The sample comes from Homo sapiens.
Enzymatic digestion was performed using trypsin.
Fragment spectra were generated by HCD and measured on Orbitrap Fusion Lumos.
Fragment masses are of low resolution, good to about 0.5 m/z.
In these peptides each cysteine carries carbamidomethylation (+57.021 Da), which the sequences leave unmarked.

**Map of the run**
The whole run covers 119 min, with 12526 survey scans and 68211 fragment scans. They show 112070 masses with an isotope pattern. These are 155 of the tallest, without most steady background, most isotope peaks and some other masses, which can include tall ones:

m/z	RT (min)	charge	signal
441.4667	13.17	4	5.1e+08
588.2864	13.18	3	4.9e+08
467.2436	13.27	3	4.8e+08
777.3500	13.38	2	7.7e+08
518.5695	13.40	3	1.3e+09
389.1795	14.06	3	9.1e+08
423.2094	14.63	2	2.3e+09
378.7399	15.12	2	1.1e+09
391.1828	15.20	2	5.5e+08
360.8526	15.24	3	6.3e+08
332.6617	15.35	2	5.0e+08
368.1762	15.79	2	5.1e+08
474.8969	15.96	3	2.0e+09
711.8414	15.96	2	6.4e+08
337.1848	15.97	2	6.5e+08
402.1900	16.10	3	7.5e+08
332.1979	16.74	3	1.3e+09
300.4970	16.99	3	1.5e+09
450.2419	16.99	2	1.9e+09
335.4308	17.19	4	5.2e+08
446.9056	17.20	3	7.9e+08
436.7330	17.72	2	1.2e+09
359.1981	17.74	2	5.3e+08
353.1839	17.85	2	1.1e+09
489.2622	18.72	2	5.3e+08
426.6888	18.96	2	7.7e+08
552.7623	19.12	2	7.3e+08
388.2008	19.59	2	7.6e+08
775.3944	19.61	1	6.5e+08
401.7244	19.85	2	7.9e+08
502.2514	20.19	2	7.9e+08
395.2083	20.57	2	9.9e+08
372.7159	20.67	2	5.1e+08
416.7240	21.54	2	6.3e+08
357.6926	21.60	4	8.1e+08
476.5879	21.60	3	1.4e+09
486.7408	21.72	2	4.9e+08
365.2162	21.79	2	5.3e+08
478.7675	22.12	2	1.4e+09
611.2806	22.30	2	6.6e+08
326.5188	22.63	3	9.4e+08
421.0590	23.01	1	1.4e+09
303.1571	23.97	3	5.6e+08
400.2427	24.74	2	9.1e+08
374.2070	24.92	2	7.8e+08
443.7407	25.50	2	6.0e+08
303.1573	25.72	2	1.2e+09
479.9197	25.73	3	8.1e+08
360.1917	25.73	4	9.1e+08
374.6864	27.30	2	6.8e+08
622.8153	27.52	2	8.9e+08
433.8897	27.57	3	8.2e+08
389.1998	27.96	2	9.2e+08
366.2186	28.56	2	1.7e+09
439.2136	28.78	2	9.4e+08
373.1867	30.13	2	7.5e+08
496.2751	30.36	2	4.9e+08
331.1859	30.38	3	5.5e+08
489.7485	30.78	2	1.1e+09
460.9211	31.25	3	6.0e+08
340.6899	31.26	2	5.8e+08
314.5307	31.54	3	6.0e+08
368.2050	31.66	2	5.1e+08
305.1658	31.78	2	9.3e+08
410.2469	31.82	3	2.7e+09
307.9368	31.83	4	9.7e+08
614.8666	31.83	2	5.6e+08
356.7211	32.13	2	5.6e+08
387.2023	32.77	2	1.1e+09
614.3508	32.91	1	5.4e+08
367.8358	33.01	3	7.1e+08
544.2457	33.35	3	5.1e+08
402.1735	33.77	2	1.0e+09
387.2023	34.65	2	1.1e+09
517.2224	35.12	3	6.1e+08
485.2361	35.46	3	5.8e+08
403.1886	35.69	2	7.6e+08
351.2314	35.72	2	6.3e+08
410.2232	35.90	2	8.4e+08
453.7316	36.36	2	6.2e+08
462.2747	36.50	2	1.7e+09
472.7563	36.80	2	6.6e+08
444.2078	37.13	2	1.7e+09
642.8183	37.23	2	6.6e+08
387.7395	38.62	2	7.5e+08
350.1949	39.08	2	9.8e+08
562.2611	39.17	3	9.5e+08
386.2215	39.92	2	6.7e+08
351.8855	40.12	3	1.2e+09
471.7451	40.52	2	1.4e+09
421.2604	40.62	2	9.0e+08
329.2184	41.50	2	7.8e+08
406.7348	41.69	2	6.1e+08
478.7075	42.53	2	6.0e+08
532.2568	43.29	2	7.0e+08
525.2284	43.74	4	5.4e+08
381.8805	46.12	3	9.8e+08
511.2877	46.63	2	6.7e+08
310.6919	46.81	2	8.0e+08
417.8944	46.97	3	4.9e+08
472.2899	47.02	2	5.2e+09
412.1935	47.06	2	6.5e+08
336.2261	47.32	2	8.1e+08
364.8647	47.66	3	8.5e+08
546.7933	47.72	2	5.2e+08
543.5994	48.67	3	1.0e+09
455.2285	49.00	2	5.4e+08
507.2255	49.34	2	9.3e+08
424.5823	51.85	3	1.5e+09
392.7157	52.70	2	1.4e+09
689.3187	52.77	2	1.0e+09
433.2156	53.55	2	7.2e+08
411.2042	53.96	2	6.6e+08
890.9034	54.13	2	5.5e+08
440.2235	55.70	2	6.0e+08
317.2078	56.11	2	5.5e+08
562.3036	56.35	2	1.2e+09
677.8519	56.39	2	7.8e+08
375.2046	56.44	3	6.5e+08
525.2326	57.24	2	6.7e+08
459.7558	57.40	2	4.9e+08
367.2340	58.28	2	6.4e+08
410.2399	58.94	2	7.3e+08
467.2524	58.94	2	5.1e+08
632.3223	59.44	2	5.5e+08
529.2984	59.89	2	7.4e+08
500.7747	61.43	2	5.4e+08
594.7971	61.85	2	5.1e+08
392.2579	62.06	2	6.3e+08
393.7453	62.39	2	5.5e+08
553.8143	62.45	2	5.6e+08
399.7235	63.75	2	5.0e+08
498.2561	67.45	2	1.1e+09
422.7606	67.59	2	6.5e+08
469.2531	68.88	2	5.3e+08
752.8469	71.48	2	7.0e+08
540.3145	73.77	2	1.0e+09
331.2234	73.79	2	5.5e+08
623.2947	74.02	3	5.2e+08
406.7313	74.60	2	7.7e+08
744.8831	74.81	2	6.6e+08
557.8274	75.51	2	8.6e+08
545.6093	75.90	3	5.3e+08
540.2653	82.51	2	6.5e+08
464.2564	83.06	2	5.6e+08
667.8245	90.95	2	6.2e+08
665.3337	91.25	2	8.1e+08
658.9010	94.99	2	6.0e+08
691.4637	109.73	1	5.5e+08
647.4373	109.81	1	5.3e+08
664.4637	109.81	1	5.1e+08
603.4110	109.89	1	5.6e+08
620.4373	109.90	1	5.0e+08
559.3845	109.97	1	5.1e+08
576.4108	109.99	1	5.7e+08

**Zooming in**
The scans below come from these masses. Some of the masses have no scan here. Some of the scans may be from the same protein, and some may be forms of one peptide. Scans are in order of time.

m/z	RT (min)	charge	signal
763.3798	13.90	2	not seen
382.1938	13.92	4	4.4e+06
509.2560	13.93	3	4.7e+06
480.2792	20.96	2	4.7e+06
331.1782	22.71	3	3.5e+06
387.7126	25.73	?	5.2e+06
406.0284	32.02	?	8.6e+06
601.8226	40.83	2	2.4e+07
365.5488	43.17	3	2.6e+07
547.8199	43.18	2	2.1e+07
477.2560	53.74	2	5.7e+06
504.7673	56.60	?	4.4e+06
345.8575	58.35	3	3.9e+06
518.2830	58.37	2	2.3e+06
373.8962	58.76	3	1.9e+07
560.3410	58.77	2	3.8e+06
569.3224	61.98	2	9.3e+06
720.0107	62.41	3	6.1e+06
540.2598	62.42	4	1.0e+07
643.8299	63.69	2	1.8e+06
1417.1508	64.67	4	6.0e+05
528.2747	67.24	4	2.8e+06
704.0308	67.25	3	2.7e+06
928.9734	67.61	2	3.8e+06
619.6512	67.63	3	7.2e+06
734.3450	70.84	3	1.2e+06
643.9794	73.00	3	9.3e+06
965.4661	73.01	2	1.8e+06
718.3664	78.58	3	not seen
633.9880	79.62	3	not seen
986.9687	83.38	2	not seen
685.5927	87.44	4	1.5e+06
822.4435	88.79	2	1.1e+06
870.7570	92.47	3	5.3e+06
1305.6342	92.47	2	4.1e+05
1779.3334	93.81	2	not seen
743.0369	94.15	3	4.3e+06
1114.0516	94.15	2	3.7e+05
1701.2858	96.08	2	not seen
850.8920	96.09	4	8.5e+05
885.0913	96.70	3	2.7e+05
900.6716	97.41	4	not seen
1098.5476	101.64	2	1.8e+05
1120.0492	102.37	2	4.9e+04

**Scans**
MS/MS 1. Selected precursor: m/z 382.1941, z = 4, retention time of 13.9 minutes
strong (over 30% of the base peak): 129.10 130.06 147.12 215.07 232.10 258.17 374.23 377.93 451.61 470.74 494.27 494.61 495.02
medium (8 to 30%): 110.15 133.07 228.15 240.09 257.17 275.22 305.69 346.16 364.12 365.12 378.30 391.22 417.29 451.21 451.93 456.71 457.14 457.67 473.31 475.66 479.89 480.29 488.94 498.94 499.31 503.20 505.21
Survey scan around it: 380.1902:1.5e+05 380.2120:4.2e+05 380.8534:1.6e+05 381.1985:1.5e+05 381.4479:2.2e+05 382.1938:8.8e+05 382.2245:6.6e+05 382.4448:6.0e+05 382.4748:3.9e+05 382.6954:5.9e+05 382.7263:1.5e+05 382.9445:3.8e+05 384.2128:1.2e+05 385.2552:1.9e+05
Top candidate: CVKDQNGNHVVQK [0.99]
Source protein: Pumilio homolog 1 (PUM1, Q14671) (or a close relative)
Assignments:
imm H: 110.15
y1-H2O: 129.10
a1: 133.07
y1: 147.12
a2: 232.10
y2-H2O: 257.17
y2: 275.22
y5 2+: 305.69
y3: 374.23
precursor-H2O 4+: 377.93
y7 2+: 391.22
y4: 473.31
b4: 503.20

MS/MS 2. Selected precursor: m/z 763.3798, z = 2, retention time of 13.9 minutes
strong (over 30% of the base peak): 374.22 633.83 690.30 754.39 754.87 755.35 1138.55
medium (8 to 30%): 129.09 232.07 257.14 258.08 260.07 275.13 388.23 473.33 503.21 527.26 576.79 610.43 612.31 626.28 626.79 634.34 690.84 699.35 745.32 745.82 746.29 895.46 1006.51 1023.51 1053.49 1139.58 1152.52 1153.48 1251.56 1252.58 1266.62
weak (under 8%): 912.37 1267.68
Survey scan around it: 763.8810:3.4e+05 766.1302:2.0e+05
The same neutral mass as scan 1, in a different charge state and at about the same time. The peaks in common include scan 1's b4, y2, y3 and y4.
Top candidate: CVKDQNGNHVVQK [0.99]
Source protein: Pumilio homolog 1 (PUM1, Q14671) (or a close relative)
Assignments:
y1-H2O: 129.09
a2: 232.07
y2-H2O: 257.14
y2-NH3: 258.08
b2: 260.07
y2: 275.13
y3: 374.22
b3: 388.23
y4: 473.33
b4: 503.21
b9 2+: 527.26
b10 2+: 576.79
y5: 610.43
b11 2+: 626.28
y11 2+: 633.83
b12 2+: 690.30
b6: 745.32
precursor-H2O 2+: 754.39
precursor-NH3 2+: 755.35
y8: 895.46
y9-NH3: 1006.51
y9: 1023.51
b9: 1053.49
y10: 1138.55
y10 isotope: 1139.58
b10: 1152.52
b10 isotope: 1153.48
b11: 1251.56
b11 isotope: 1252.58
y11: 1266.62
y11 isotope: 1267.68

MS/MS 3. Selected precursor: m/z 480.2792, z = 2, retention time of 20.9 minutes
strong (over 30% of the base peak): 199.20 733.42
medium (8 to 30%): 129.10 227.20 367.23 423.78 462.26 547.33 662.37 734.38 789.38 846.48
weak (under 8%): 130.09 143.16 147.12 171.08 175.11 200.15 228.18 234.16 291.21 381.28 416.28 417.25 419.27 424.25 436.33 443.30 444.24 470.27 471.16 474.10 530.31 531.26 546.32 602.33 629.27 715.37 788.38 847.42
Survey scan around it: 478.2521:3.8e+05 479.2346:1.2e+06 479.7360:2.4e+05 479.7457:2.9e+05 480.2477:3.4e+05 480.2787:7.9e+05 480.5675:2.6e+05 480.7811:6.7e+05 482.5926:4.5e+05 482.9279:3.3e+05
Top candidate: IIADKQSGK [0.99]
Source protein: Heterogeneous nuclear ribonucleoprotein A0 (HNRNPA0, Q13151)
Assignments:
y1-H2O: 129.10
y1: 147.12
a2: 199.20
b2: 227.20
y3: 291.21
y7 2+: 367.23
y4: 419.27
y8 2+: 423.78
y5-NH3: 530.31
y5: 547.33
y6: 662.37
y7-H2O: 715.37
y7: 733.42
y7 isotope: 734.38
y8: 846.48
y8 isotope: 847.42

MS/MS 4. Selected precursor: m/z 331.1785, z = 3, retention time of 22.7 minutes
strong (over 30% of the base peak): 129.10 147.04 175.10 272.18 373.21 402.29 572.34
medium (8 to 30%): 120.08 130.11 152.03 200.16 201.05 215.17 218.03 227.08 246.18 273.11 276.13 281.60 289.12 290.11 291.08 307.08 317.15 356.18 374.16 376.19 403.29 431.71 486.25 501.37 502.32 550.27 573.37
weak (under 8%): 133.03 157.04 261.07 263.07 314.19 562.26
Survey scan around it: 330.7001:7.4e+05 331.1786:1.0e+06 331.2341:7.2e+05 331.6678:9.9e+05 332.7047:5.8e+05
Top candidate: EELNFLAR [0.80] or REAEMRAK picked at isotope +1 [0.10]
The evidence is split between these peptides.
Source protein: Protein OSCP1 (OSCP1, Q8WVF1), if the peptide is right
Assignments (first sequence):
imm F: 120.08
y1-H2O: 157.04
y1: 175.10
y2: 246.18
b5 2+: 317.15
y7 2+: 431.71
b4: 486.25

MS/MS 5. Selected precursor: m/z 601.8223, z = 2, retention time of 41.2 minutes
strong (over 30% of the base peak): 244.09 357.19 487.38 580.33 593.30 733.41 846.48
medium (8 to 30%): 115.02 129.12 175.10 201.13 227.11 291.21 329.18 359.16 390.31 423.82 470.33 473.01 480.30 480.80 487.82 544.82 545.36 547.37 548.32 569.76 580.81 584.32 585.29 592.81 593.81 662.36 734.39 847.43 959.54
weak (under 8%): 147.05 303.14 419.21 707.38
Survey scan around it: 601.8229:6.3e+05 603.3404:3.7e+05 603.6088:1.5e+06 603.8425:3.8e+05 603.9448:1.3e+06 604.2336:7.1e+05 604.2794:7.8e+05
Against scan 3, the neutral mass is about 243.09 Da heavier. The peaks in common include that scan's y1, y3, y4, y5, y6, y7, y8 and y8 2+. Shifted by that mass: scan 3's b2 to 470.33 (b4 here).
Top candidate: (carb)-AEIIADKQSGK [0.85]
Source protein: Heterogeneous nuclear ribonucleoprotein A0 (HNRNPA0, Q13151)
Assignments:
b1: 115.02
y1-H2O: 129.12
y1: 147.05
b2: 244.09
y3: 291.21
a3: 329.18
b3: 357.19
y4: 419.21
y8 2+: 423.82
b4: 470.33
y9 2+: 480.30
y10 2+: 544.82
y5: 547.37
y5 isotope: 548.32
precursor-H2O 2+: 593.30
y6: 662.36
y7: 733.41
y7 isotope: 734.39
y8: 846.48
y8 isotope: 847.43
y9: 959.54

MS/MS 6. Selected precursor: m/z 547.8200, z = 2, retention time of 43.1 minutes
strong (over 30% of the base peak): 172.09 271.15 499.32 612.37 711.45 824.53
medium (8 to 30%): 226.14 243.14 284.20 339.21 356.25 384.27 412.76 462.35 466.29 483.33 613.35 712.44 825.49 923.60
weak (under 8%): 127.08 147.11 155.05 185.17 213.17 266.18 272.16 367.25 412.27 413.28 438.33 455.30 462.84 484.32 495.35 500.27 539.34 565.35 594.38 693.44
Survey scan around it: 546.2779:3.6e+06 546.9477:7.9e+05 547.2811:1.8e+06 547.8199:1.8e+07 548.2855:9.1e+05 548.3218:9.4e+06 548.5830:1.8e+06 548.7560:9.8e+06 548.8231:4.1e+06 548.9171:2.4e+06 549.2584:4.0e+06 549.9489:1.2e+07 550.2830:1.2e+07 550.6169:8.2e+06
Top candidate: GNVLVLSQHK [0.99]
Source protein: Pumilio homolog 1 (PUM1, Q14671)
Assignments:
y1: 147.11
b2-NH3: 155.05
b2: 172.09
a3: 243.14
y2-H2O: 266.18
b3: 271.15
y2: 284.20
a4 or y6 2+: 356.25
b4-NH3: 367.25
b4: 384.27
y3: 412.27
y7 2+: 412.76
a5: 455.30
y8 2+: 462.35
b5-NH3: 466.29
b5: 483.33
b5 isotope: 484.32
y4: 499.32
y4 isotope: 500.27
y5-H2O: 594.38
y5: 612.37
y5 isotope: 613.35
y6-H2O: 693.44
y6: 711.45
y6 isotope: 712.44
y7: 824.53
y7 isotope: 825.49
y8: 923.60

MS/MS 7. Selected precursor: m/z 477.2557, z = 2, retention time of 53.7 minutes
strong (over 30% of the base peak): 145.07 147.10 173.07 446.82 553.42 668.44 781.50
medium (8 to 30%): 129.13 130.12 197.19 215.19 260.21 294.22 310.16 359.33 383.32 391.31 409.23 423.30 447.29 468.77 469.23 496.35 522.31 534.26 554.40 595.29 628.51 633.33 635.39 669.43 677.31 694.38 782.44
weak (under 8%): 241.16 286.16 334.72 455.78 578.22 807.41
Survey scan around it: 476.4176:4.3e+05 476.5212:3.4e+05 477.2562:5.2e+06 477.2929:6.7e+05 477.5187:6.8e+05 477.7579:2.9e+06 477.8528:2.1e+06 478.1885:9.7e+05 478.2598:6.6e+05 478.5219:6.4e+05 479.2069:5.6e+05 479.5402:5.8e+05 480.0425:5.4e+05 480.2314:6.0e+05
Top candidate: (carb)-ELDGHVLK [0.75]
Source protein: Pumilio homolog 1 (PUM1, Q14671) (or a close relative), if the peptide is right
Assignments:
y1-H2O: 129.13
a1: 145.07
y1: 147.10
b1: 173.07
y2: 260.21
b2: 286.16
y6 2+: 334.72
y3: 359.33
y7 2+: 391.31
y4: 496.35
y5: 553.42
y5 isotope: 554.40
b5-NH3: 578.22
b5: 595.29
y6: 668.44
y6 isotope: 669.43
b6: 694.38
y7: 781.50
y7 isotope: 782.44
b7: 807.41

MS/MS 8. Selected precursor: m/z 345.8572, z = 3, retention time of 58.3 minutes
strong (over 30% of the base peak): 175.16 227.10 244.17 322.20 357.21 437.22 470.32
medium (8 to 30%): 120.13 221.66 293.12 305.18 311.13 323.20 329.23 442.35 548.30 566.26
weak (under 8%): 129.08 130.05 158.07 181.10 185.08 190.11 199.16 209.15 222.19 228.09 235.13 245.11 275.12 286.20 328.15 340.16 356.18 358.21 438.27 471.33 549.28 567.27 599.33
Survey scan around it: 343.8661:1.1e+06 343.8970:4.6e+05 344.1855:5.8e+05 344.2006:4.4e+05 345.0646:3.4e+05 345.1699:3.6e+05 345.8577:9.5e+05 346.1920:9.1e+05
Top candidate: SRLLEDFR [0.99]
Source protein: Pumilio homolog 1 (PUM1, Q14671) (or a close relative)
Assignments:
imm F: 120.13
y1-NH3: 158.07
y1: 175.16
b2: 244.17
y2-NH3: 305.18
y2: 322.20
a3: 329.23
b3: 357.21
b3 isotope: 358.21
y3: 437.22
y3 isotope: 438.27
a4: 442.35
b4: 470.32
b4 isotope: 471.33
y4-H2O: 548.30
y4: 566.26
y4 isotope: 567.27
b5: 599.33

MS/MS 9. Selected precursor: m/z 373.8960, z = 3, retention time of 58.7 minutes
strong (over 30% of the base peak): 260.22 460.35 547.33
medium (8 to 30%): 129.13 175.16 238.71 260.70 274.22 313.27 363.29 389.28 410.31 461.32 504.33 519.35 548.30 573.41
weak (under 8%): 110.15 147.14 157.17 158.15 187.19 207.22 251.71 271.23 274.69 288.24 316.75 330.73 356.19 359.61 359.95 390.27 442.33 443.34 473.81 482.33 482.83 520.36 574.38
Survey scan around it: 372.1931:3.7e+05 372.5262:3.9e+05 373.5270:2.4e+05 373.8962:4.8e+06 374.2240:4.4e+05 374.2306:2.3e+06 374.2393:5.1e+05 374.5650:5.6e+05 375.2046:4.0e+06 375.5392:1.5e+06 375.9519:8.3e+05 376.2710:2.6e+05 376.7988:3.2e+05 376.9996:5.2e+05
Top candidate: (carb)-IRPHIATLR [0.90]
Source protein: Pumilio homolog 1 (PUM1, Q14671)
Assignments:
imm H: 110.15
a1: 129.13
y1: 175.16
y2-NH3: 271.23
b4 2+: 274.22
y2: 288.24
b2: 313.27
b5 2+: 330.73
y3: 389.28
y3 isotope: 390.27
b3: 410.31
y4-H2O: 442.33
y4: 460.35
y4 isotope: 461.32
y8 2+: 482.33
b4: 547.33
b4 isotope: 548.30
y5: 573.41
y5 isotope: 574.38

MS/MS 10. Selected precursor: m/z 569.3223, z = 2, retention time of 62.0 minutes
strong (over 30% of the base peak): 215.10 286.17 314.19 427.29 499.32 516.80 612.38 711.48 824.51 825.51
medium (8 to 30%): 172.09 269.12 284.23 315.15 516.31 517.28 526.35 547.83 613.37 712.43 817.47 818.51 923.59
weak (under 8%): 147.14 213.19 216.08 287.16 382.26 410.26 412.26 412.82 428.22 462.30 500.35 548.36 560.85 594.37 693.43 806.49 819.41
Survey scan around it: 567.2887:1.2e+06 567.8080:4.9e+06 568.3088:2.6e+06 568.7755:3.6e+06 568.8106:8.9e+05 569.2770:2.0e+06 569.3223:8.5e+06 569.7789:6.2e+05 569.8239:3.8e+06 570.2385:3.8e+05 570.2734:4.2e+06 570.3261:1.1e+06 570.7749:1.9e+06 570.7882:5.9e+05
Against scan 6, this peptide measures about 43.00 Da heavier. Recurring here: scan 6's y3, y4, y5, y6, y7, y7 2+, y8 and y8 2+. Moved by the same mass: that scan's b2 to 215.10, b3 to 314.19, b4 to 427.29, b5 to 526.35.
Top candidate: (carb)-GNVLVLSQHK [0.90]
Source protein: Pumilio homolog 1 (PUM1, Q14671)
Assignments:
y1: 147.14
b2: 215.10
y2: 284.23
a3: 286.17
b3: 314.19
b4-NH3: 410.26
y3: 412.26
y7 2+: 412.82
b4: 427.29
b4 isotope: 428.22
y8 2+: 462.30
y4: 499.32
y4 isotope: 500.35
b5: 526.35
y5-H2O: 594.37
y5: 612.38
y5 isotope: 613.37
y6-H2O: 693.43
y6: 711.48
y6 isotope: 712.43
y7-H2O: 806.49
y7: 824.51
y7 isotope: 825.51
y8: 923.59

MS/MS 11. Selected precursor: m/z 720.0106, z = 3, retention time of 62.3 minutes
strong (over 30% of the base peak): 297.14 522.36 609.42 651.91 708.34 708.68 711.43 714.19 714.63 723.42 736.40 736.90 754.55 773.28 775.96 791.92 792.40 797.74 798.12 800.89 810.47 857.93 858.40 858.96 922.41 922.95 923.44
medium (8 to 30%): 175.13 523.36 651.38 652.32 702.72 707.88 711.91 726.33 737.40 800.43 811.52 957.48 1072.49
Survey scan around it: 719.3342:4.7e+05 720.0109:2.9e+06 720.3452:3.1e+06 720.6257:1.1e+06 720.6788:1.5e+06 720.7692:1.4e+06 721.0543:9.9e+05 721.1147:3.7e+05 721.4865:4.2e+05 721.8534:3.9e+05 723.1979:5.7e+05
Top candidate: EGQEDQGLTKDFSNSPLHR [0.99]
Source protein: Polypyrimidine tract-binding protein 3 (PTBP3, O95758)
Assignments:
y1: 175.13
b3-H2O: 297.14
y4: 522.36
y4 isotope: 523.36
y5: 609.42
y11 2+: 651.38
y12 2+: 708.34
precursor-H2O 3+: 714.19
y6: 723.42
b7-H2O: 726.33
y13 2+: 736.40
y14 2+: 800.89
y7: 810.47
y7 isotope: 811.52
y15 2+: 857.93
y16 2+: 922.95
y8: 957.48
y9: 1072.49

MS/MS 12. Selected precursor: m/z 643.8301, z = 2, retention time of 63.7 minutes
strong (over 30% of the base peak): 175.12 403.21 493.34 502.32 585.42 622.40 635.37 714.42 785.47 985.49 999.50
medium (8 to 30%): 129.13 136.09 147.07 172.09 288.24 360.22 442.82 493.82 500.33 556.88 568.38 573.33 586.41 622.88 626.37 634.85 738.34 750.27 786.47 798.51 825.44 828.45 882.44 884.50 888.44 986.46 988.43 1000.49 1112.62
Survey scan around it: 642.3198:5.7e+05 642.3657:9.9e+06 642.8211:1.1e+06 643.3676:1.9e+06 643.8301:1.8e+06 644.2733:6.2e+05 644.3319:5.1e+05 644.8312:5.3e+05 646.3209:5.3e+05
Top candidate: (carb)-MIDVAEPGQRK [0.90]
Source protein: Pumilio homolog 1 (PUM1, Q14671)
Assignments:
y1-H2O: 129.13
a1 or y1: 147.07
b1: 175.12
b2: 288.24
b3: 403.21
y8 2+: 442.82
y9 2+: 500.33
b4: 502.32
y10 2+: 556.88
y5-NH3: 568.38
b5: 573.33
y5: 585.42
y5 isotope: 586.41
precursor-H2O 2+: 634.85
y6: 714.42
y7: 785.47
y7 isotope: 786.47
a8: 828.45
y8: 884.50
y9: 999.50
y9 isotope: 1000.49
y10: 1112.62

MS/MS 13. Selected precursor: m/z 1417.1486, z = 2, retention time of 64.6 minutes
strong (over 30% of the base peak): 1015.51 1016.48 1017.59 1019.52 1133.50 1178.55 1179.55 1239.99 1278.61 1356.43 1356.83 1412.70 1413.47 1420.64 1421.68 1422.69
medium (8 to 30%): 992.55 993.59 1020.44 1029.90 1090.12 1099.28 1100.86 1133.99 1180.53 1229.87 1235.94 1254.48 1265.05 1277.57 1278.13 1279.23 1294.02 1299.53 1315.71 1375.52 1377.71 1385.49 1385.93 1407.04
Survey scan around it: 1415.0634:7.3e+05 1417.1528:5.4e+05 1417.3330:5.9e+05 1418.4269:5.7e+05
Top candidate: no reliable match

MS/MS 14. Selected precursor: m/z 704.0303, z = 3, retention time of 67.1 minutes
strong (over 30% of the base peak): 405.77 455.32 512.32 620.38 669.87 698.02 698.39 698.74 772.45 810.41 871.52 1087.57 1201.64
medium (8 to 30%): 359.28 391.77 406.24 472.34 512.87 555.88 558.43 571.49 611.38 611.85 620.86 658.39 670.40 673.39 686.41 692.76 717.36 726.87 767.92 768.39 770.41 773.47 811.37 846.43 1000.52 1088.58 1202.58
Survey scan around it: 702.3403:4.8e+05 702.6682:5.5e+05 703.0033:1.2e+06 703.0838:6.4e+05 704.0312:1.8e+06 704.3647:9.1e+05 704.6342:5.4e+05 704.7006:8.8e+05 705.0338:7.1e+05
Top candidate: RPGQSFHVNSEVNSVLSPR [0.99]
Source protein: Pumilio homolog 1 (PUM1, Q14671)
Assignments:
y3: 359.28
b7 2+: 405.77
b8 2+ or y4-NH3: 455.32
y4: 472.34
b9 2+: 512.32
b10 2+: 555.88
y5: 571.49
b11-H2O 2+: 611.38
b11 2+: 620.38
y6: 658.39
b12 2+: 669.87
b6: 673.39
precursor-H2O 3+: 698.39
b13 2+: 726.87
b14 2+: 770.41
y7: 772.45
y7 isotope: 773.47
b7: 810.41
b7 isotope: 811.37
y8: 871.52
y9: 1000.52
y10: 1087.57
y10 isotope: 1088.58
y11: 1201.64
y11 isotope: 1202.58

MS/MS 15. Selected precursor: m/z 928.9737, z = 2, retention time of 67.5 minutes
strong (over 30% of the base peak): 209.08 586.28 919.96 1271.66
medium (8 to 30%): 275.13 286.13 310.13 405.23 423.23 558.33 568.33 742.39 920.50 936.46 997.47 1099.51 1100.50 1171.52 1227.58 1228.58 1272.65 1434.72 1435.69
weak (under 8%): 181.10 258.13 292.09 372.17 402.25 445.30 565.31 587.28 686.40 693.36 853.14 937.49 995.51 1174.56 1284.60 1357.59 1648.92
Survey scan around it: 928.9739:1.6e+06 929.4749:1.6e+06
Top candidate: HATIYPTEEELQAVQK [0.99]
Source protein: Zinc finger RNA-binding protein (ZFR, Q96KR1)
Assignments:
a2: 181.10
b2: 209.08
y2-NH3: 258.13
y2: 275.13
b3-H2O: 292.09
b3: 310.13
b4-H2O: 405.23
b4: 423.23
y4: 445.30
a5: 558.33
b5-H2O: 568.33
b5: 586.28
b5 isotope: 587.28
y6: 686.40
b13 2+: 742.39
precursor-H2O 2+: 919.96
b10: 1171.52
y10: 1174.56
y11: 1271.66
y11 isotope: 1272.65
b11: 1284.60
y12: 1434.72
y12 isotope: 1435.69
y14: 1648.92

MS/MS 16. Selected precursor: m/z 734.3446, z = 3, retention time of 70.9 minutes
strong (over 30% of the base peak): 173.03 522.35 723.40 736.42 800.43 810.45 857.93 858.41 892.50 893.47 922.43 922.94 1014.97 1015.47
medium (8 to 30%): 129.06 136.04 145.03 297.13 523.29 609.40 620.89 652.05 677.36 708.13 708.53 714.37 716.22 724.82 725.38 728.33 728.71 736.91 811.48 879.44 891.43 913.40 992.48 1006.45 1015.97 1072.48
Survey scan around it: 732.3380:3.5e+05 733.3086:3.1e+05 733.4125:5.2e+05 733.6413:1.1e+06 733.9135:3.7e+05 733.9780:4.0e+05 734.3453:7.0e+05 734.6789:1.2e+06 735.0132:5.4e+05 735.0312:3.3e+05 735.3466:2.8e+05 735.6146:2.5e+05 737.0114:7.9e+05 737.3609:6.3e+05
Compared with scan 11, this peptide measures about 43.00 Da heavier. Shared peaks include scan 11's y5, y6, y7, y9, y12 2+, y13 2+, y14 2+ and y15 2+.
Top candidate: (carb)-EGQEDQGLTKDFSNSPLHR [0.85]
Source protein: Polypyrimidine tract-binding protein 3 (PTBP3, O95758)
Assignments:
a1: 145.03
b1: 173.03
y4: 522.35
y5: 609.40
y18 3+: 677.36
y12 2+: 708.13
y6: 723.40
precursor-H2O 3+: 728.33
y13 2+: 736.42
y14 2+: 800.43
y7: 810.45
y7 isotope: 811.48
y15 2+: 857.93
y16 2+: 922.43
y18 2+: 1014.97
y9: 1072.48

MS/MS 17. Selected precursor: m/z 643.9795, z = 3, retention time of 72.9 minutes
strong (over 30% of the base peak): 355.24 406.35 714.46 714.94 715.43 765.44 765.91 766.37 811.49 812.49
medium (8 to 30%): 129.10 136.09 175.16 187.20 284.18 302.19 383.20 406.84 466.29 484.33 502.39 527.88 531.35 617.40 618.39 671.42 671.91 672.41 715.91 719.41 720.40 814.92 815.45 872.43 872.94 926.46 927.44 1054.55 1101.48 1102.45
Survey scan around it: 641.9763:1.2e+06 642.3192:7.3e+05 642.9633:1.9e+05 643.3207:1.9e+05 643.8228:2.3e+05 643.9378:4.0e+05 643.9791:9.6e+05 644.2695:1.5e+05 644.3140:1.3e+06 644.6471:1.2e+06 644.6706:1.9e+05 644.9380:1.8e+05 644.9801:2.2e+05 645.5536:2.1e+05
Top candidate: EGDVTSGMVKDPPDVLDR [0.99]
Source protein: Zinc finger RNA-binding protein (ZFR, Q96KR1)
Assignments:
y1: 175.16
b2: 187.20
b3-H2O: 284.18
b3: 302.19
b4-H2O: 383.20
y7 2+: 406.35
b5-H2O or y4-H2O: 484.33
y4: 502.39
y9 2+: 527.88
y5: 617.40
a7: 618.39
y12 2+: 671.42
y6: 714.46
y13 2+ or b14 2+: 714.94
y14 2+: 765.44
y7: 811.49
y7 isotope: 812.49
y15 2+: 814.92
y16 2+: 872.43
y8: 926.46
y8 isotope: 927.44
y9: 1054.55

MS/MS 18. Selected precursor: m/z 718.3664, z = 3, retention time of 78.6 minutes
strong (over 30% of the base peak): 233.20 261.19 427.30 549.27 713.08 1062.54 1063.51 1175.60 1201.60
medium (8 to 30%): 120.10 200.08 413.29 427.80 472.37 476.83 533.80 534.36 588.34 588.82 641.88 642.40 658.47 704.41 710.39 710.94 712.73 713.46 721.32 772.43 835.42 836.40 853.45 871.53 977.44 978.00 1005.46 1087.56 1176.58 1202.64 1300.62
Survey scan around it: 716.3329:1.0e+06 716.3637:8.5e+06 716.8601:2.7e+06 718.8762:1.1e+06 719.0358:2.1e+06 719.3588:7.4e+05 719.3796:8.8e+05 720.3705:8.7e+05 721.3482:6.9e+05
Compared with scan 14, the neutral mass is about 43.01 Da heavier. Shared peaks include that scan's y4, y6, y7, y8, y10 and y11. Shifted by that mass, divided by the ion's charge: scan 14's b7 2+ to 427.30, b9 2+ to 533.80.
Top candidate: (carb)-RPGQSFHVNSEVNSVLSPR [0.80]
Source protein: Pumilio homolog 1 (PUM1, Q14671), if the peptide is right
Assignments:
imm F: 120.10
b1: 200.08
b7 2+: 427.30
y4: 472.37
b8 2+: 476.83
b9 2+: 533.80
b11 2+ or y12-H2O 2+: 641.88
y6: 658.47
y13-H2O 2+: 710.39
precursor-H2O 3+: 712.73
y7: 772.43
b7-H2O: 835.42
b7 or y8-H2O: 853.45
y8: 871.53
y18 2+: 977.44
y10: 1087.56
y11: 1201.60
y11 isotope: 1202.64
y12: 1300.62

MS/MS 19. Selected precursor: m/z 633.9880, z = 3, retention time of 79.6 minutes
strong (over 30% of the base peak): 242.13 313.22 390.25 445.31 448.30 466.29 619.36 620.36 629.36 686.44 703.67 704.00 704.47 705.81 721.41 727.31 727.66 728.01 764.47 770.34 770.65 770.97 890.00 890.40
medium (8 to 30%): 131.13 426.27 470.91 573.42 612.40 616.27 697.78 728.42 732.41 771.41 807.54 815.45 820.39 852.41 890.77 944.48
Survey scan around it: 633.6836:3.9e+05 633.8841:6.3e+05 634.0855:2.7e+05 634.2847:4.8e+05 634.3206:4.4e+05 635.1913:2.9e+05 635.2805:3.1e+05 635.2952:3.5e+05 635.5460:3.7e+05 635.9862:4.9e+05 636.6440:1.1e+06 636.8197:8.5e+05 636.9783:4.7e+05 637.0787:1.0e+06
Top candidate: (carb)-HATIYPTEEELQAVQK [0.35]
Source protein: Zinc finger RNA-binding protein (ZFR, Q96KR1), if the peptide is right
Assignments:
y4: 445.31
b4-H2O: 448.30
b4: 466.29
y5: 573.42
b5: 629.36
y6: 686.44
y7: 815.45
y8: 944.48

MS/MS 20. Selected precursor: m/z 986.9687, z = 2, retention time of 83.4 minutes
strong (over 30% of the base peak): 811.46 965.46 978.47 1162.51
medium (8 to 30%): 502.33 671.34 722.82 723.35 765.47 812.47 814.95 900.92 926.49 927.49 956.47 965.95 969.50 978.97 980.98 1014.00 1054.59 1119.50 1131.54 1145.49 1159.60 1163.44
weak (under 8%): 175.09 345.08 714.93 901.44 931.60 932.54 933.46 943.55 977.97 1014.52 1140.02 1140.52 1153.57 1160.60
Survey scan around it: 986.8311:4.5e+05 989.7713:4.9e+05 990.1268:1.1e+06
Relative to scan 17, the neutral mass is about 43.01 Da heavier. Shared peaks include scan 17's y1, y4, y7, y8, y9, y14 2+ and y15 2+. Shifted by that mass: scan 17's b3 to 345.08.
Top candidate: (carb)-EGDVTSGMVKDPPDVLDR [0.85]
Source protein: Zinc finger RNA-binding protein (ZFR, Q96KR1)
Assignments:
y1: 175.09
b3: 345.08
y4: 502.33
b7-H2O or y12 2+: 671.34
y13 2+: 714.93
y14 2+: 765.47
y7: 811.46
y7 isotope: 812.47
y15 2+: 814.95
y17 2+: 900.92
b9-H2O: 901.44
y8: 926.49
precursor-H2O 2+: 977.97
y9: 1054.59
b11-NH3: 1145.49
y10: 1153.57
b11: 1162.51
b11 isotope: 1163.44

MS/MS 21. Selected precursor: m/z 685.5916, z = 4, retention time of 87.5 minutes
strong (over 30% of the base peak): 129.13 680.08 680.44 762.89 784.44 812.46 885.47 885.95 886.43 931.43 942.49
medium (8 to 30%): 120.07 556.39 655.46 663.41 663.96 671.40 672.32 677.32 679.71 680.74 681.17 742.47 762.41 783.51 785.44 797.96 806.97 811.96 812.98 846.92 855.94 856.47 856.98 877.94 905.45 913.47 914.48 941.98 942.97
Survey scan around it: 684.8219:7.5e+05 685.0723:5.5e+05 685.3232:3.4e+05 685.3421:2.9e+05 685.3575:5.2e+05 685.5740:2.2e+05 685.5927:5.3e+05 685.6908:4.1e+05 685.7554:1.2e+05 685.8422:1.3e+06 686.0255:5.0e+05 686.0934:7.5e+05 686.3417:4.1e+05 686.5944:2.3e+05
Top candidate: KENALVQMADANQAQLAMNHLSGQR picked at isotope +1 [0.35] or KENALVQMADANQAQLAMN(deam)HLSGQR [0.20] or KENALVQMADANQAQLAMNHLSGQ(deam)R [0.15] or KENALVQMADAN(deam)QAQLAMNHLSGQR [0.05]
Source protein: Polypyrimidine tract-binding protein 3 (PTBP3, O95758), if the peptide is right
Assignments (first sequence):
b5: 556.39
b6: 655.46
y12 2+: 663.41
b7: 783.51
y14 2+: 784.44
b15-H2O 2+: 797.96
b15 2+: 806.97
y8: 942.49

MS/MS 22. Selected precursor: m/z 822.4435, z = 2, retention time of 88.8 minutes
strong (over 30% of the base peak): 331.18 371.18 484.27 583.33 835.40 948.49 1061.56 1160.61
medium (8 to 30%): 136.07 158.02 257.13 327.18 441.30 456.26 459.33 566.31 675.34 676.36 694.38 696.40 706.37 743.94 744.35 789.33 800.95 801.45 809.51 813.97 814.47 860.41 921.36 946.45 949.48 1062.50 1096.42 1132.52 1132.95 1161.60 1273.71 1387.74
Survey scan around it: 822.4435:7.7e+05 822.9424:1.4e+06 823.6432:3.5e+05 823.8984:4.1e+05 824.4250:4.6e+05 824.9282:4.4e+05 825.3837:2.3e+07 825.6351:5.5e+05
Top candidate: (carb)-NVNLVLLCSEKPSK [0.90]
Source protein: Zinc finger RNA-binding protein (ZFR, Q96KR1)
Assignments:
b1: 158.02
b2: 257.13
y3: 331.18
b3: 371.18
y4-H2O: 441.30
a4: 456.26
y4: 459.33
b4: 484.27
b5-NH3: 566.31
b5: 583.33
y6: 675.34
y12 2+: 694.38
b6: 696.40
y13 2+: 743.94
b7: 809.51
y7: 835.40
y8: 948.49
y8 isotope: 949.48
y9: 1061.56
y9 isotope: 1062.50
y10: 1160.61
y10 isotope: 1161.60
y11: 1273.71
y12: 1387.74

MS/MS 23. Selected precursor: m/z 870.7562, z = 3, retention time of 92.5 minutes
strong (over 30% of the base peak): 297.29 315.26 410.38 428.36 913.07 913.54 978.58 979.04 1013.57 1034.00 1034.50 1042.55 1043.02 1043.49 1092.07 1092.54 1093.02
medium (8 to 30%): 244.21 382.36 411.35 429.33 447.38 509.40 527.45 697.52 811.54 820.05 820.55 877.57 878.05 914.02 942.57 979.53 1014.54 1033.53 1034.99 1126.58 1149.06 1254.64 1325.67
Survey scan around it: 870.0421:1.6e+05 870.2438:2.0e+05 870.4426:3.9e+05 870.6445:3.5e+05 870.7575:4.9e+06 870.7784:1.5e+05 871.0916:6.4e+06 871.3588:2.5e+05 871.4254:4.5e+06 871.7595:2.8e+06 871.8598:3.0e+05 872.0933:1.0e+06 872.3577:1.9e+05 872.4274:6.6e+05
Top candidate: ENALVQMADANQAQLAMNHLSGQR [0.99]
Source protein: Polypyrimidine tract-binding protein 3 (PTBP3, O95758)
Assignments:
b2: 244.21
b3-H2O: 297.29
b3: 315.26
b4: 428.36
b4 isotope: 429.33
y4: 447.38
b5-H2O: 509.40
b5: 527.45
y6: 697.52
y7: 811.54
y15 2+: 820.05
y16 2+: 877.57
y17 2+: 913.07
y8: 942.57
y18 2+: 978.58
y9: 1013.57
y9 isotope: 1014.54
y19-H2O 2+: 1033.53
y19 2+: 1042.55
y20 2+: 1092.07
y10: 1126.58
y21 2+: 1149.06
y11: 1254.64
y12: 1325.67

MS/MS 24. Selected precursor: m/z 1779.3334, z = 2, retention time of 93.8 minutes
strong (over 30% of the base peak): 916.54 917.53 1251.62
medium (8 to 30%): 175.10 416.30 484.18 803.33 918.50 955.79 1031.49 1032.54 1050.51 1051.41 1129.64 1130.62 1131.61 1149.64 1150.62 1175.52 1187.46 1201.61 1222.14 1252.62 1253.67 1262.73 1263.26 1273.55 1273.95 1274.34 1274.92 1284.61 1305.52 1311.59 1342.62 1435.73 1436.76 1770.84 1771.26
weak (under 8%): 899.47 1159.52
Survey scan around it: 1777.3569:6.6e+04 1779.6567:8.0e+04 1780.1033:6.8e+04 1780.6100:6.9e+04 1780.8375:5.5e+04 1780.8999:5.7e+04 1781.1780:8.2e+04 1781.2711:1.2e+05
Top candidate: CFGFVTYSNVEEADAAMAASPHAVDGNTVELKR picked at isotope +1 [0.90]
Source protein: Heterogeneous nuclear ribonucleoprotein A0 (HNRNPA0, Q13151)
Assignments:
y1: 175.10
y3: 416.30
a4: 484.18
y8-NH3: 899.47
y8: 916.54
y8 isotope: 917.53
y9: 1031.49
y10: 1130.62
y10 isotope: 1131.61
b10: 1175.52
y11: 1201.61
y13: 1435.73
y13 isotope: 1436.76

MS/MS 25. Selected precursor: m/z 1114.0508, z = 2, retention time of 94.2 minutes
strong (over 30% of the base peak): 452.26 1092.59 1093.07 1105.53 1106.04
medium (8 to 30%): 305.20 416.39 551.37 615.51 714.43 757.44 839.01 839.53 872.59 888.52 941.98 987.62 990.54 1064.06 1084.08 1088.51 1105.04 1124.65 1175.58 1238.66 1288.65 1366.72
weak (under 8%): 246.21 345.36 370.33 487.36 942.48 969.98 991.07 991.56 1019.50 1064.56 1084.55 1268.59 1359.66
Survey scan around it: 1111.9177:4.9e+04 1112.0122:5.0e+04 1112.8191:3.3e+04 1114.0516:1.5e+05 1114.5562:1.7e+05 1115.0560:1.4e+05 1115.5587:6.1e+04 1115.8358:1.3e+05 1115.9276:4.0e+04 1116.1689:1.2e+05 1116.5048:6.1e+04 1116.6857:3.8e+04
Top candidate: (carb)-GFGFVYFQNHDAADKAAVVK [0.90]
Source protein: Heterogeneous nuclear ribonucleoprotein A0 (HNRNPA0, Q13151)
Assignments:
y2: 246.21
b3: 305.20
y3: 345.36
y4: 416.39
b4: 452.26
y5: 487.36
b5: 551.37
y6: 615.51
b6: 714.43
y14 2+: 757.44
y15 2+: 839.01
y9: 872.59
y16 2+: 888.52
b17 2+: 941.98
y10: 987.62
y18 2+: 990.54
y19 2+: 1064.06
precursor-H2O 2+: 1105.53
y11: 1124.65
y12: 1238.66
y13: 1366.72

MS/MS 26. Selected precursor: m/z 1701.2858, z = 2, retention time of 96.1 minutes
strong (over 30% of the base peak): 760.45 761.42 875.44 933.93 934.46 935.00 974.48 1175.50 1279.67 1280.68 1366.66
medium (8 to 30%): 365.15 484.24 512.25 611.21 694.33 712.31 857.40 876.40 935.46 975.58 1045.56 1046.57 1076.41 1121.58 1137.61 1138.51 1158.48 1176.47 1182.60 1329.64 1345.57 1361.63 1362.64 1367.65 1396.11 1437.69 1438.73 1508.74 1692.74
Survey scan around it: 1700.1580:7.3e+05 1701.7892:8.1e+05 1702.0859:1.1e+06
Top candidate: CFGFVTYSNVEEADAAMAASPHAVDGNTVELK picked at isotope +1 [0.90]
Source protein: Heterogeneous nuclear ribonucleoprotein A0 (HNRNPA0, Q13151)
Assignments:
b3: 365.15
a4: 484.24
b4: 512.25
b5: 611.21
b6-H2O: 694.33
b6: 712.31
y7: 760.45
y7 isotope: 761.42
b7-H2O or y8-H2O: 857.40
y8: 875.44
y8 isotope: 876.40
a8: 934.46
y9: 974.48
y9 isotope: 975.58
y10: 1045.56
y10 isotope: 1046.57
b9: 1076.41
b10-NH3: 1158.48
b10: 1175.50
b10 isotope: 1176.47
y11: 1182.60
y12: 1279.67
y12 isotope: 1280.68
y13: 1366.66
y13 isotope: 1367.65
y27 2+: 1396.11
y14: 1437.69
y15: 1508.74

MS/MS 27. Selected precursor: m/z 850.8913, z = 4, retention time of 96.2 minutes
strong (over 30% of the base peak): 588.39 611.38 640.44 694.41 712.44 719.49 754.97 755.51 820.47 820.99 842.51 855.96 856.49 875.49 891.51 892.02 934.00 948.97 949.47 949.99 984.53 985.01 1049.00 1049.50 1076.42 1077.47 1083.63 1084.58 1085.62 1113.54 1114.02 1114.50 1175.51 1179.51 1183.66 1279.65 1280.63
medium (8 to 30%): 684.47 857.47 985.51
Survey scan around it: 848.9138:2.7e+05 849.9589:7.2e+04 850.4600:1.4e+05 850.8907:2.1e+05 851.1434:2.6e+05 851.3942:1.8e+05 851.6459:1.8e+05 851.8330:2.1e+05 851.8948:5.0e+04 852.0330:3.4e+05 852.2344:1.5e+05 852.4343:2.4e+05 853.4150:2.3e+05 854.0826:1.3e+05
Top candidate: CFGFVTYSNVEEADAAMAASPHAVDGNTVELK [0.90]
Source protein: Heterogeneous nuclear ribonucleoprotein A0 (HNRNPA0, Q13151)
Assignments:
b5: 611.38
b6: 712.44
y16 2+: 820.47
y17 2+: 855.96
y8 or b7: 875.49
y18 2+: 891.51
y19 2+: 948.97
y20 2+: 984.53
y21 2+: 1049.00
b9: 1076.42
b9 isotope: 1077.47
y22 2+: 1114.02
b10: 1175.51
y12: 1279.65
y12 isotope: 1280.63

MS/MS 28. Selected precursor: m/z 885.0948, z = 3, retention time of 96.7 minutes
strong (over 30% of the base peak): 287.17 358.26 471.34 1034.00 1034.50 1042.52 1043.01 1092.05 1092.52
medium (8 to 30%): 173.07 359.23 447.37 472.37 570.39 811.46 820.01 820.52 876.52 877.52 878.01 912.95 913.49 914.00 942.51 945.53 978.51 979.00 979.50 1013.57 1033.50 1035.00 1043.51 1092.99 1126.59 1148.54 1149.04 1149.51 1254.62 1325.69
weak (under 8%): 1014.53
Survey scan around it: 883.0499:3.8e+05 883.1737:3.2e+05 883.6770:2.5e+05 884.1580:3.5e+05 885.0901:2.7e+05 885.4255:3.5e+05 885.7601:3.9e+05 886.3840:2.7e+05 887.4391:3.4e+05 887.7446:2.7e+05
Relative to scan 23, the neutral mass is about 43.02 Da heavier. The peaks in common include scan 23's y11, y12, y15 2+, y16 2+, y18 2+, y19 2+, y20 2+ and y21 2+. Moved by the same mass: scan 23's b2 to 287.17, b3 to 358.26, b4 to 471.34, b5 to 570.39.
Top candidate: (carb)-ENALVQMADANQAQLAMNHLSGQR [0.90]
Source protein: Polypyrimidine tract-binding protein 3 (PTBP3, O95758)
Assignments:
b1: 173.07
b2: 287.17
b3: 358.26
b3 isotope: 359.23
y4: 447.37
b4: 471.34
b4 isotope: 472.37
b5: 570.39
y7: 811.46
y15 2+: 820.01
y16 2+: 877.52
y17 2+ or b17-H2O 2+: 912.95
y8: 942.51
y18 2+: 978.51
y9: 1013.57
y9 isotope: 1014.53
y19 2+: 1042.52
y20 2+: 1092.52
y10: 1126.59
y21 2+: 1149.04
y11: 1254.62
y12: 1325.69

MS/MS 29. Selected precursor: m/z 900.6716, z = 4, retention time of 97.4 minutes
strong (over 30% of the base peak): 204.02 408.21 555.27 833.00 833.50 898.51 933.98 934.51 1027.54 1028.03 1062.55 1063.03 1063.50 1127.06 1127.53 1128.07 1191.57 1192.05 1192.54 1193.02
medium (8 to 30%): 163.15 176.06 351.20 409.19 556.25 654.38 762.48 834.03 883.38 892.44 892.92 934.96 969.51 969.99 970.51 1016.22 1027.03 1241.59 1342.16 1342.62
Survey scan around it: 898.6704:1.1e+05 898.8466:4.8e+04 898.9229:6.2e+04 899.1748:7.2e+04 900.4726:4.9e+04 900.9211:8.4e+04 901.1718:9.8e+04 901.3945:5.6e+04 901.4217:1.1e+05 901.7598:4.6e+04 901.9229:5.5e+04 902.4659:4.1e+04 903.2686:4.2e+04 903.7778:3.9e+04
Top candidate: (carb)-CFGFVTYSNVEEADAAMAASPHAVDGNTVELKR [0.40]
Source protein: Heterogeneous nuclear ribonucleoprotein A0 (HNRNPA0, Q13151), if the peptide is right
Assignments:
a1: 176.06
b1: 204.02
b2: 351.20
b3: 408.21
b3 isotope: 409.19
b4: 555.27
b4 isotope: 556.25
b5: 654.38
y16 2+: 833.00
y17 2+: 898.51
y18 2+: 933.98
y19 2+: 969.99
y29 3+: 1016.22
y20 2+: 1027.03
y21 2+: 1062.55
y22 2+: 1127.53
y23 2+: 1192.05
y24 2+: 1241.59
b25 2+: 1342.62

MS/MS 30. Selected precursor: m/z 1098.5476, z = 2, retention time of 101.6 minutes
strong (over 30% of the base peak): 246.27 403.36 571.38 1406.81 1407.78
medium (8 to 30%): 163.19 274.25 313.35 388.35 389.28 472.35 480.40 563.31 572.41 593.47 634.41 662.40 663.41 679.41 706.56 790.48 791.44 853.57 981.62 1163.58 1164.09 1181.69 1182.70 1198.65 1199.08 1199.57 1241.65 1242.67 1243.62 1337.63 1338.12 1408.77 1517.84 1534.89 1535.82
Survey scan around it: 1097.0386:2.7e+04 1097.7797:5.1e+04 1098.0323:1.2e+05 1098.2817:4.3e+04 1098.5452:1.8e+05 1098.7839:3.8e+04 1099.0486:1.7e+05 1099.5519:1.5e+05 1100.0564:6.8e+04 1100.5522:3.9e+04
Top candidate: CIECVQPQSLQFIIDAFK [0.99]
Source protein: Pumilio homolog 1 (PUM1, Q14671) (or a close relative)
Assignments:
a2: 246.27
b2: 274.25
b3: 403.36
y4: 480.40
b4: 563.31
y5: 593.47
a5: 634.41
b5: 662.40
b5 isotope: 663.41
y6: 706.56
b6: 790.48
b6 isotope: 791.44
y7: 853.57
y8: 981.62
y10: 1181.69
y10 isotope: 1182.70
b10-NH3: 1198.65
y12: 1406.81
y12 isotope: 1407.78
y13-NH3: 1517.84
y13: 1534.89

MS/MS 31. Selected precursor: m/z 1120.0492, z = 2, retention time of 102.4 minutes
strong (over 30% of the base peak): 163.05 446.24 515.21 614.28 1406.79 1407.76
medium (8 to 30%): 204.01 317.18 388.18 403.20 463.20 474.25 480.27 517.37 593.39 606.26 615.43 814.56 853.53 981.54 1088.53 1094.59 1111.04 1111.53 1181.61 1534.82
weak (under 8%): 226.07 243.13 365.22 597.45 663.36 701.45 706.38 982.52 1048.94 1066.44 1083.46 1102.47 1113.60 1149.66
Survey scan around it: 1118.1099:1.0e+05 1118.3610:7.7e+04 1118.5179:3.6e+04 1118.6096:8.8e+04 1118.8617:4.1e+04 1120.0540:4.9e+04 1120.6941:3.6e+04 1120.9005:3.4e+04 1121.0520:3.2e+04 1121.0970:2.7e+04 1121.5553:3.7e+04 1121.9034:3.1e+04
Relative to scan 30, this peptide measures about 43.00 Da heavier. Shared peaks include scan 30's y4, y5, y6, y7, y8, y10, y12 and y13. Shifted by that mass: that scan's b2 to 317.18, b3 to 446.24, b4 to 606.26.
Top candidate: (carb)-CIECVQPQSLQFIIDAFK [0.90]
Source protein: Pumilio homolog 1 (PUM1, Q14671) (or a close relative)
Assignments:
b1: 204.01
b2: 317.18
y3: 365.22
b3: 446.24
y4-NH3: 463.20
y4: 480.27
y5: 593.39
b4: 606.26
y6: 706.38
y7: 853.53
y8: 981.54
y8 isotope: 982.52
y9: 1094.59
precursor-H2O 2+: 1111.04
y10: 1181.61
y12: 1406.79
y12 isotope: 1407.76
y13: 1534.82

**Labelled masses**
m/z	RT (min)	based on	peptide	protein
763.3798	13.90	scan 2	CVKDQNGNHVVQK	PUM1 (or a close relative)
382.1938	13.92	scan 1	CVKDQNGNHVVQK	PUM1 (or a close relative)
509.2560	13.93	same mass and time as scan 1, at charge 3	CVKDQNGNHVVQK	PUM1 (or a close relative)
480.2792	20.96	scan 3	IIADKQSGK	HNRNPA0
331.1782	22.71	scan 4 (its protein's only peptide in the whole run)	EELNFLAR (uncertain)	OSCP1, if the peptide is right (rests on one peptide)
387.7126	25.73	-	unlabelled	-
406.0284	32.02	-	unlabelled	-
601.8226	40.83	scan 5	(carb)-AEIIADKQSGK	HNRNPA0
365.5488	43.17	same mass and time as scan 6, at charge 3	GNVLVLSQHK	PUM1
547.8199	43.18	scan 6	GNVLVLSQHK	PUM1
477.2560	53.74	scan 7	(carb)-ELDGHVLK (uncertain)	PUM1 (or a close relative), if the peptide is right
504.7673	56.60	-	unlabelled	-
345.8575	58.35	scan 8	SRLLEDFR	PUM1 (or a close relative)
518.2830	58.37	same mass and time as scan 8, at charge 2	SRLLEDFR	PUM1 (or a close relative)
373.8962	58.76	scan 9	(carb)-IRPHIATLR	PUM1
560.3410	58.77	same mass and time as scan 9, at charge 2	(carb)-IRPHIATLR	PUM1
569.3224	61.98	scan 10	(carb)-GNVLVLSQHK	PUM1
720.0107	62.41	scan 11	EGQEDQGLTKDFSNSPLHR	PTBP3
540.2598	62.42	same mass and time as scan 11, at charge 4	EGQEDQGLTKDFSNSPLHR	PTBP3
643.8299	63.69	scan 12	(carb)-MIDVAEPGQRK	PUM1
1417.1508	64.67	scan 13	unlabelled	-
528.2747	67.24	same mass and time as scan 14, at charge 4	RPGQSFHVNSEVNSVLSPR	PUM1
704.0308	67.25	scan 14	RPGQSFHVNSEVNSVLSPR	PUM1
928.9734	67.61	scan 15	HATIYPTEEELQAVQK	ZFR
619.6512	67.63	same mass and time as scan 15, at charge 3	HATIYPTEEELQAVQK	ZFR
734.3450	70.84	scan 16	(carb)-EGQEDQGLTKDFSNSPLHR	PTBP3
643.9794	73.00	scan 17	EGDVTSGMVKDPPDVLDR	ZFR
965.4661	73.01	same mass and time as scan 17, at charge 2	EGDVTSGMVKDPPDVLDR	ZFR
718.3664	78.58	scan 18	(carb)-RPGQSFHVNSEVNSVLSPR (uncertain)	PUM1, if the peptide is right
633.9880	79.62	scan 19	(carb)-HATIYPTEEELQAVQK (only a guess)	ZFR, if the peptide is right
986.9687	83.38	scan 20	(carb)-EGDVTSGMVKDPPDVLDR	ZFR
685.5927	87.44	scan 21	KENALVQMADANQAQLAMNHLSGQR picked at isotope +1 (only a guess)	PTBP3, if the peptide is right
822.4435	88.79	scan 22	(carb)-NVNLVLLCSEKPSK	ZFR
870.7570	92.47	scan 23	ENALVQMADANQAQLAMNHLSGQR	PTBP3
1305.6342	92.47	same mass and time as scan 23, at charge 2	ENALVQMADANQAQLAMNHLSGQR	PTBP3
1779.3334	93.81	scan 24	CFGFVTYSNVEEADAAMAASPHAVDGNTVELKR picked at isotope +1	HNRNPA0
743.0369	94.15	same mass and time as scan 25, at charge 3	(carb)-GFGFVYFQNHDAADKAAVVK	HNRNPA0
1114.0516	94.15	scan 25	(carb)-GFGFVYFQNHDAADKAAVVK	HNRNPA0
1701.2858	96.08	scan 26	CFGFVTYSNVEEADAAMAASPHAVDGNTVELK picked at isotope +1	HNRNPA0
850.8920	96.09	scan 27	CFGFVTYSNVEEADAAMAASPHAVDGNTVELK	HNRNPA0
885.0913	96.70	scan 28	(carb)-ENALVQMADANQAQLAMNHLSGQR	PTBP3
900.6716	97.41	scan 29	(carb)-CFGFVTYSNVEEADAAMAASPHAVDGNTVELKR (only a guess)	HNRNPA0, if the peptide is right
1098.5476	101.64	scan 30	CIECVQPQSLQFIIDAFK	PUM1 (or a close relative)
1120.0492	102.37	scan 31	(carb)-CIECVQPQSLQFIIDAFK	PUM1 (or a close relative)

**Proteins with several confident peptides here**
- Scans 1, 2, 6, 8, 9, 10, 12, 14, 30 and 31: 7 peptides of Pumilio homolog 1 (PUM1, Q14671). These scans cover residues 193-211, 830-837, 964-994, 1067-1076, 1128-1138 and 1144-1152 of its 1186 residues. 3 of the peptides could also come from a close relative. Scans 7 and 18 may belong here too.
- Scans 3, 5, 24, 25, 26 and 27: 5 peptides of Heterogeneous nuclear ribonucleoprotein A0 (HNRNPA0, Q13151). These scans cover residues 49-81, 127-137 and 140-159 of its 305 residues. Scan 29 may belong here too.
- Scans 11, 16, 23 and 28: 2 peptides of Polypyrimidine tract-binding protein 3 (PTBP3, O95758). These scans cover residues 396-419 and 440-458 of its 552 residues. Scan 21 may belong here too.
- Scans 15, 17, 20 and 22: 3 peptides of Zinc finger RNA-binding protein (ZFR, Q96KR1). These scans cover residues 731-746, 805-818 and 879-896 of its 1074 residues. Scan 19 may belong here too.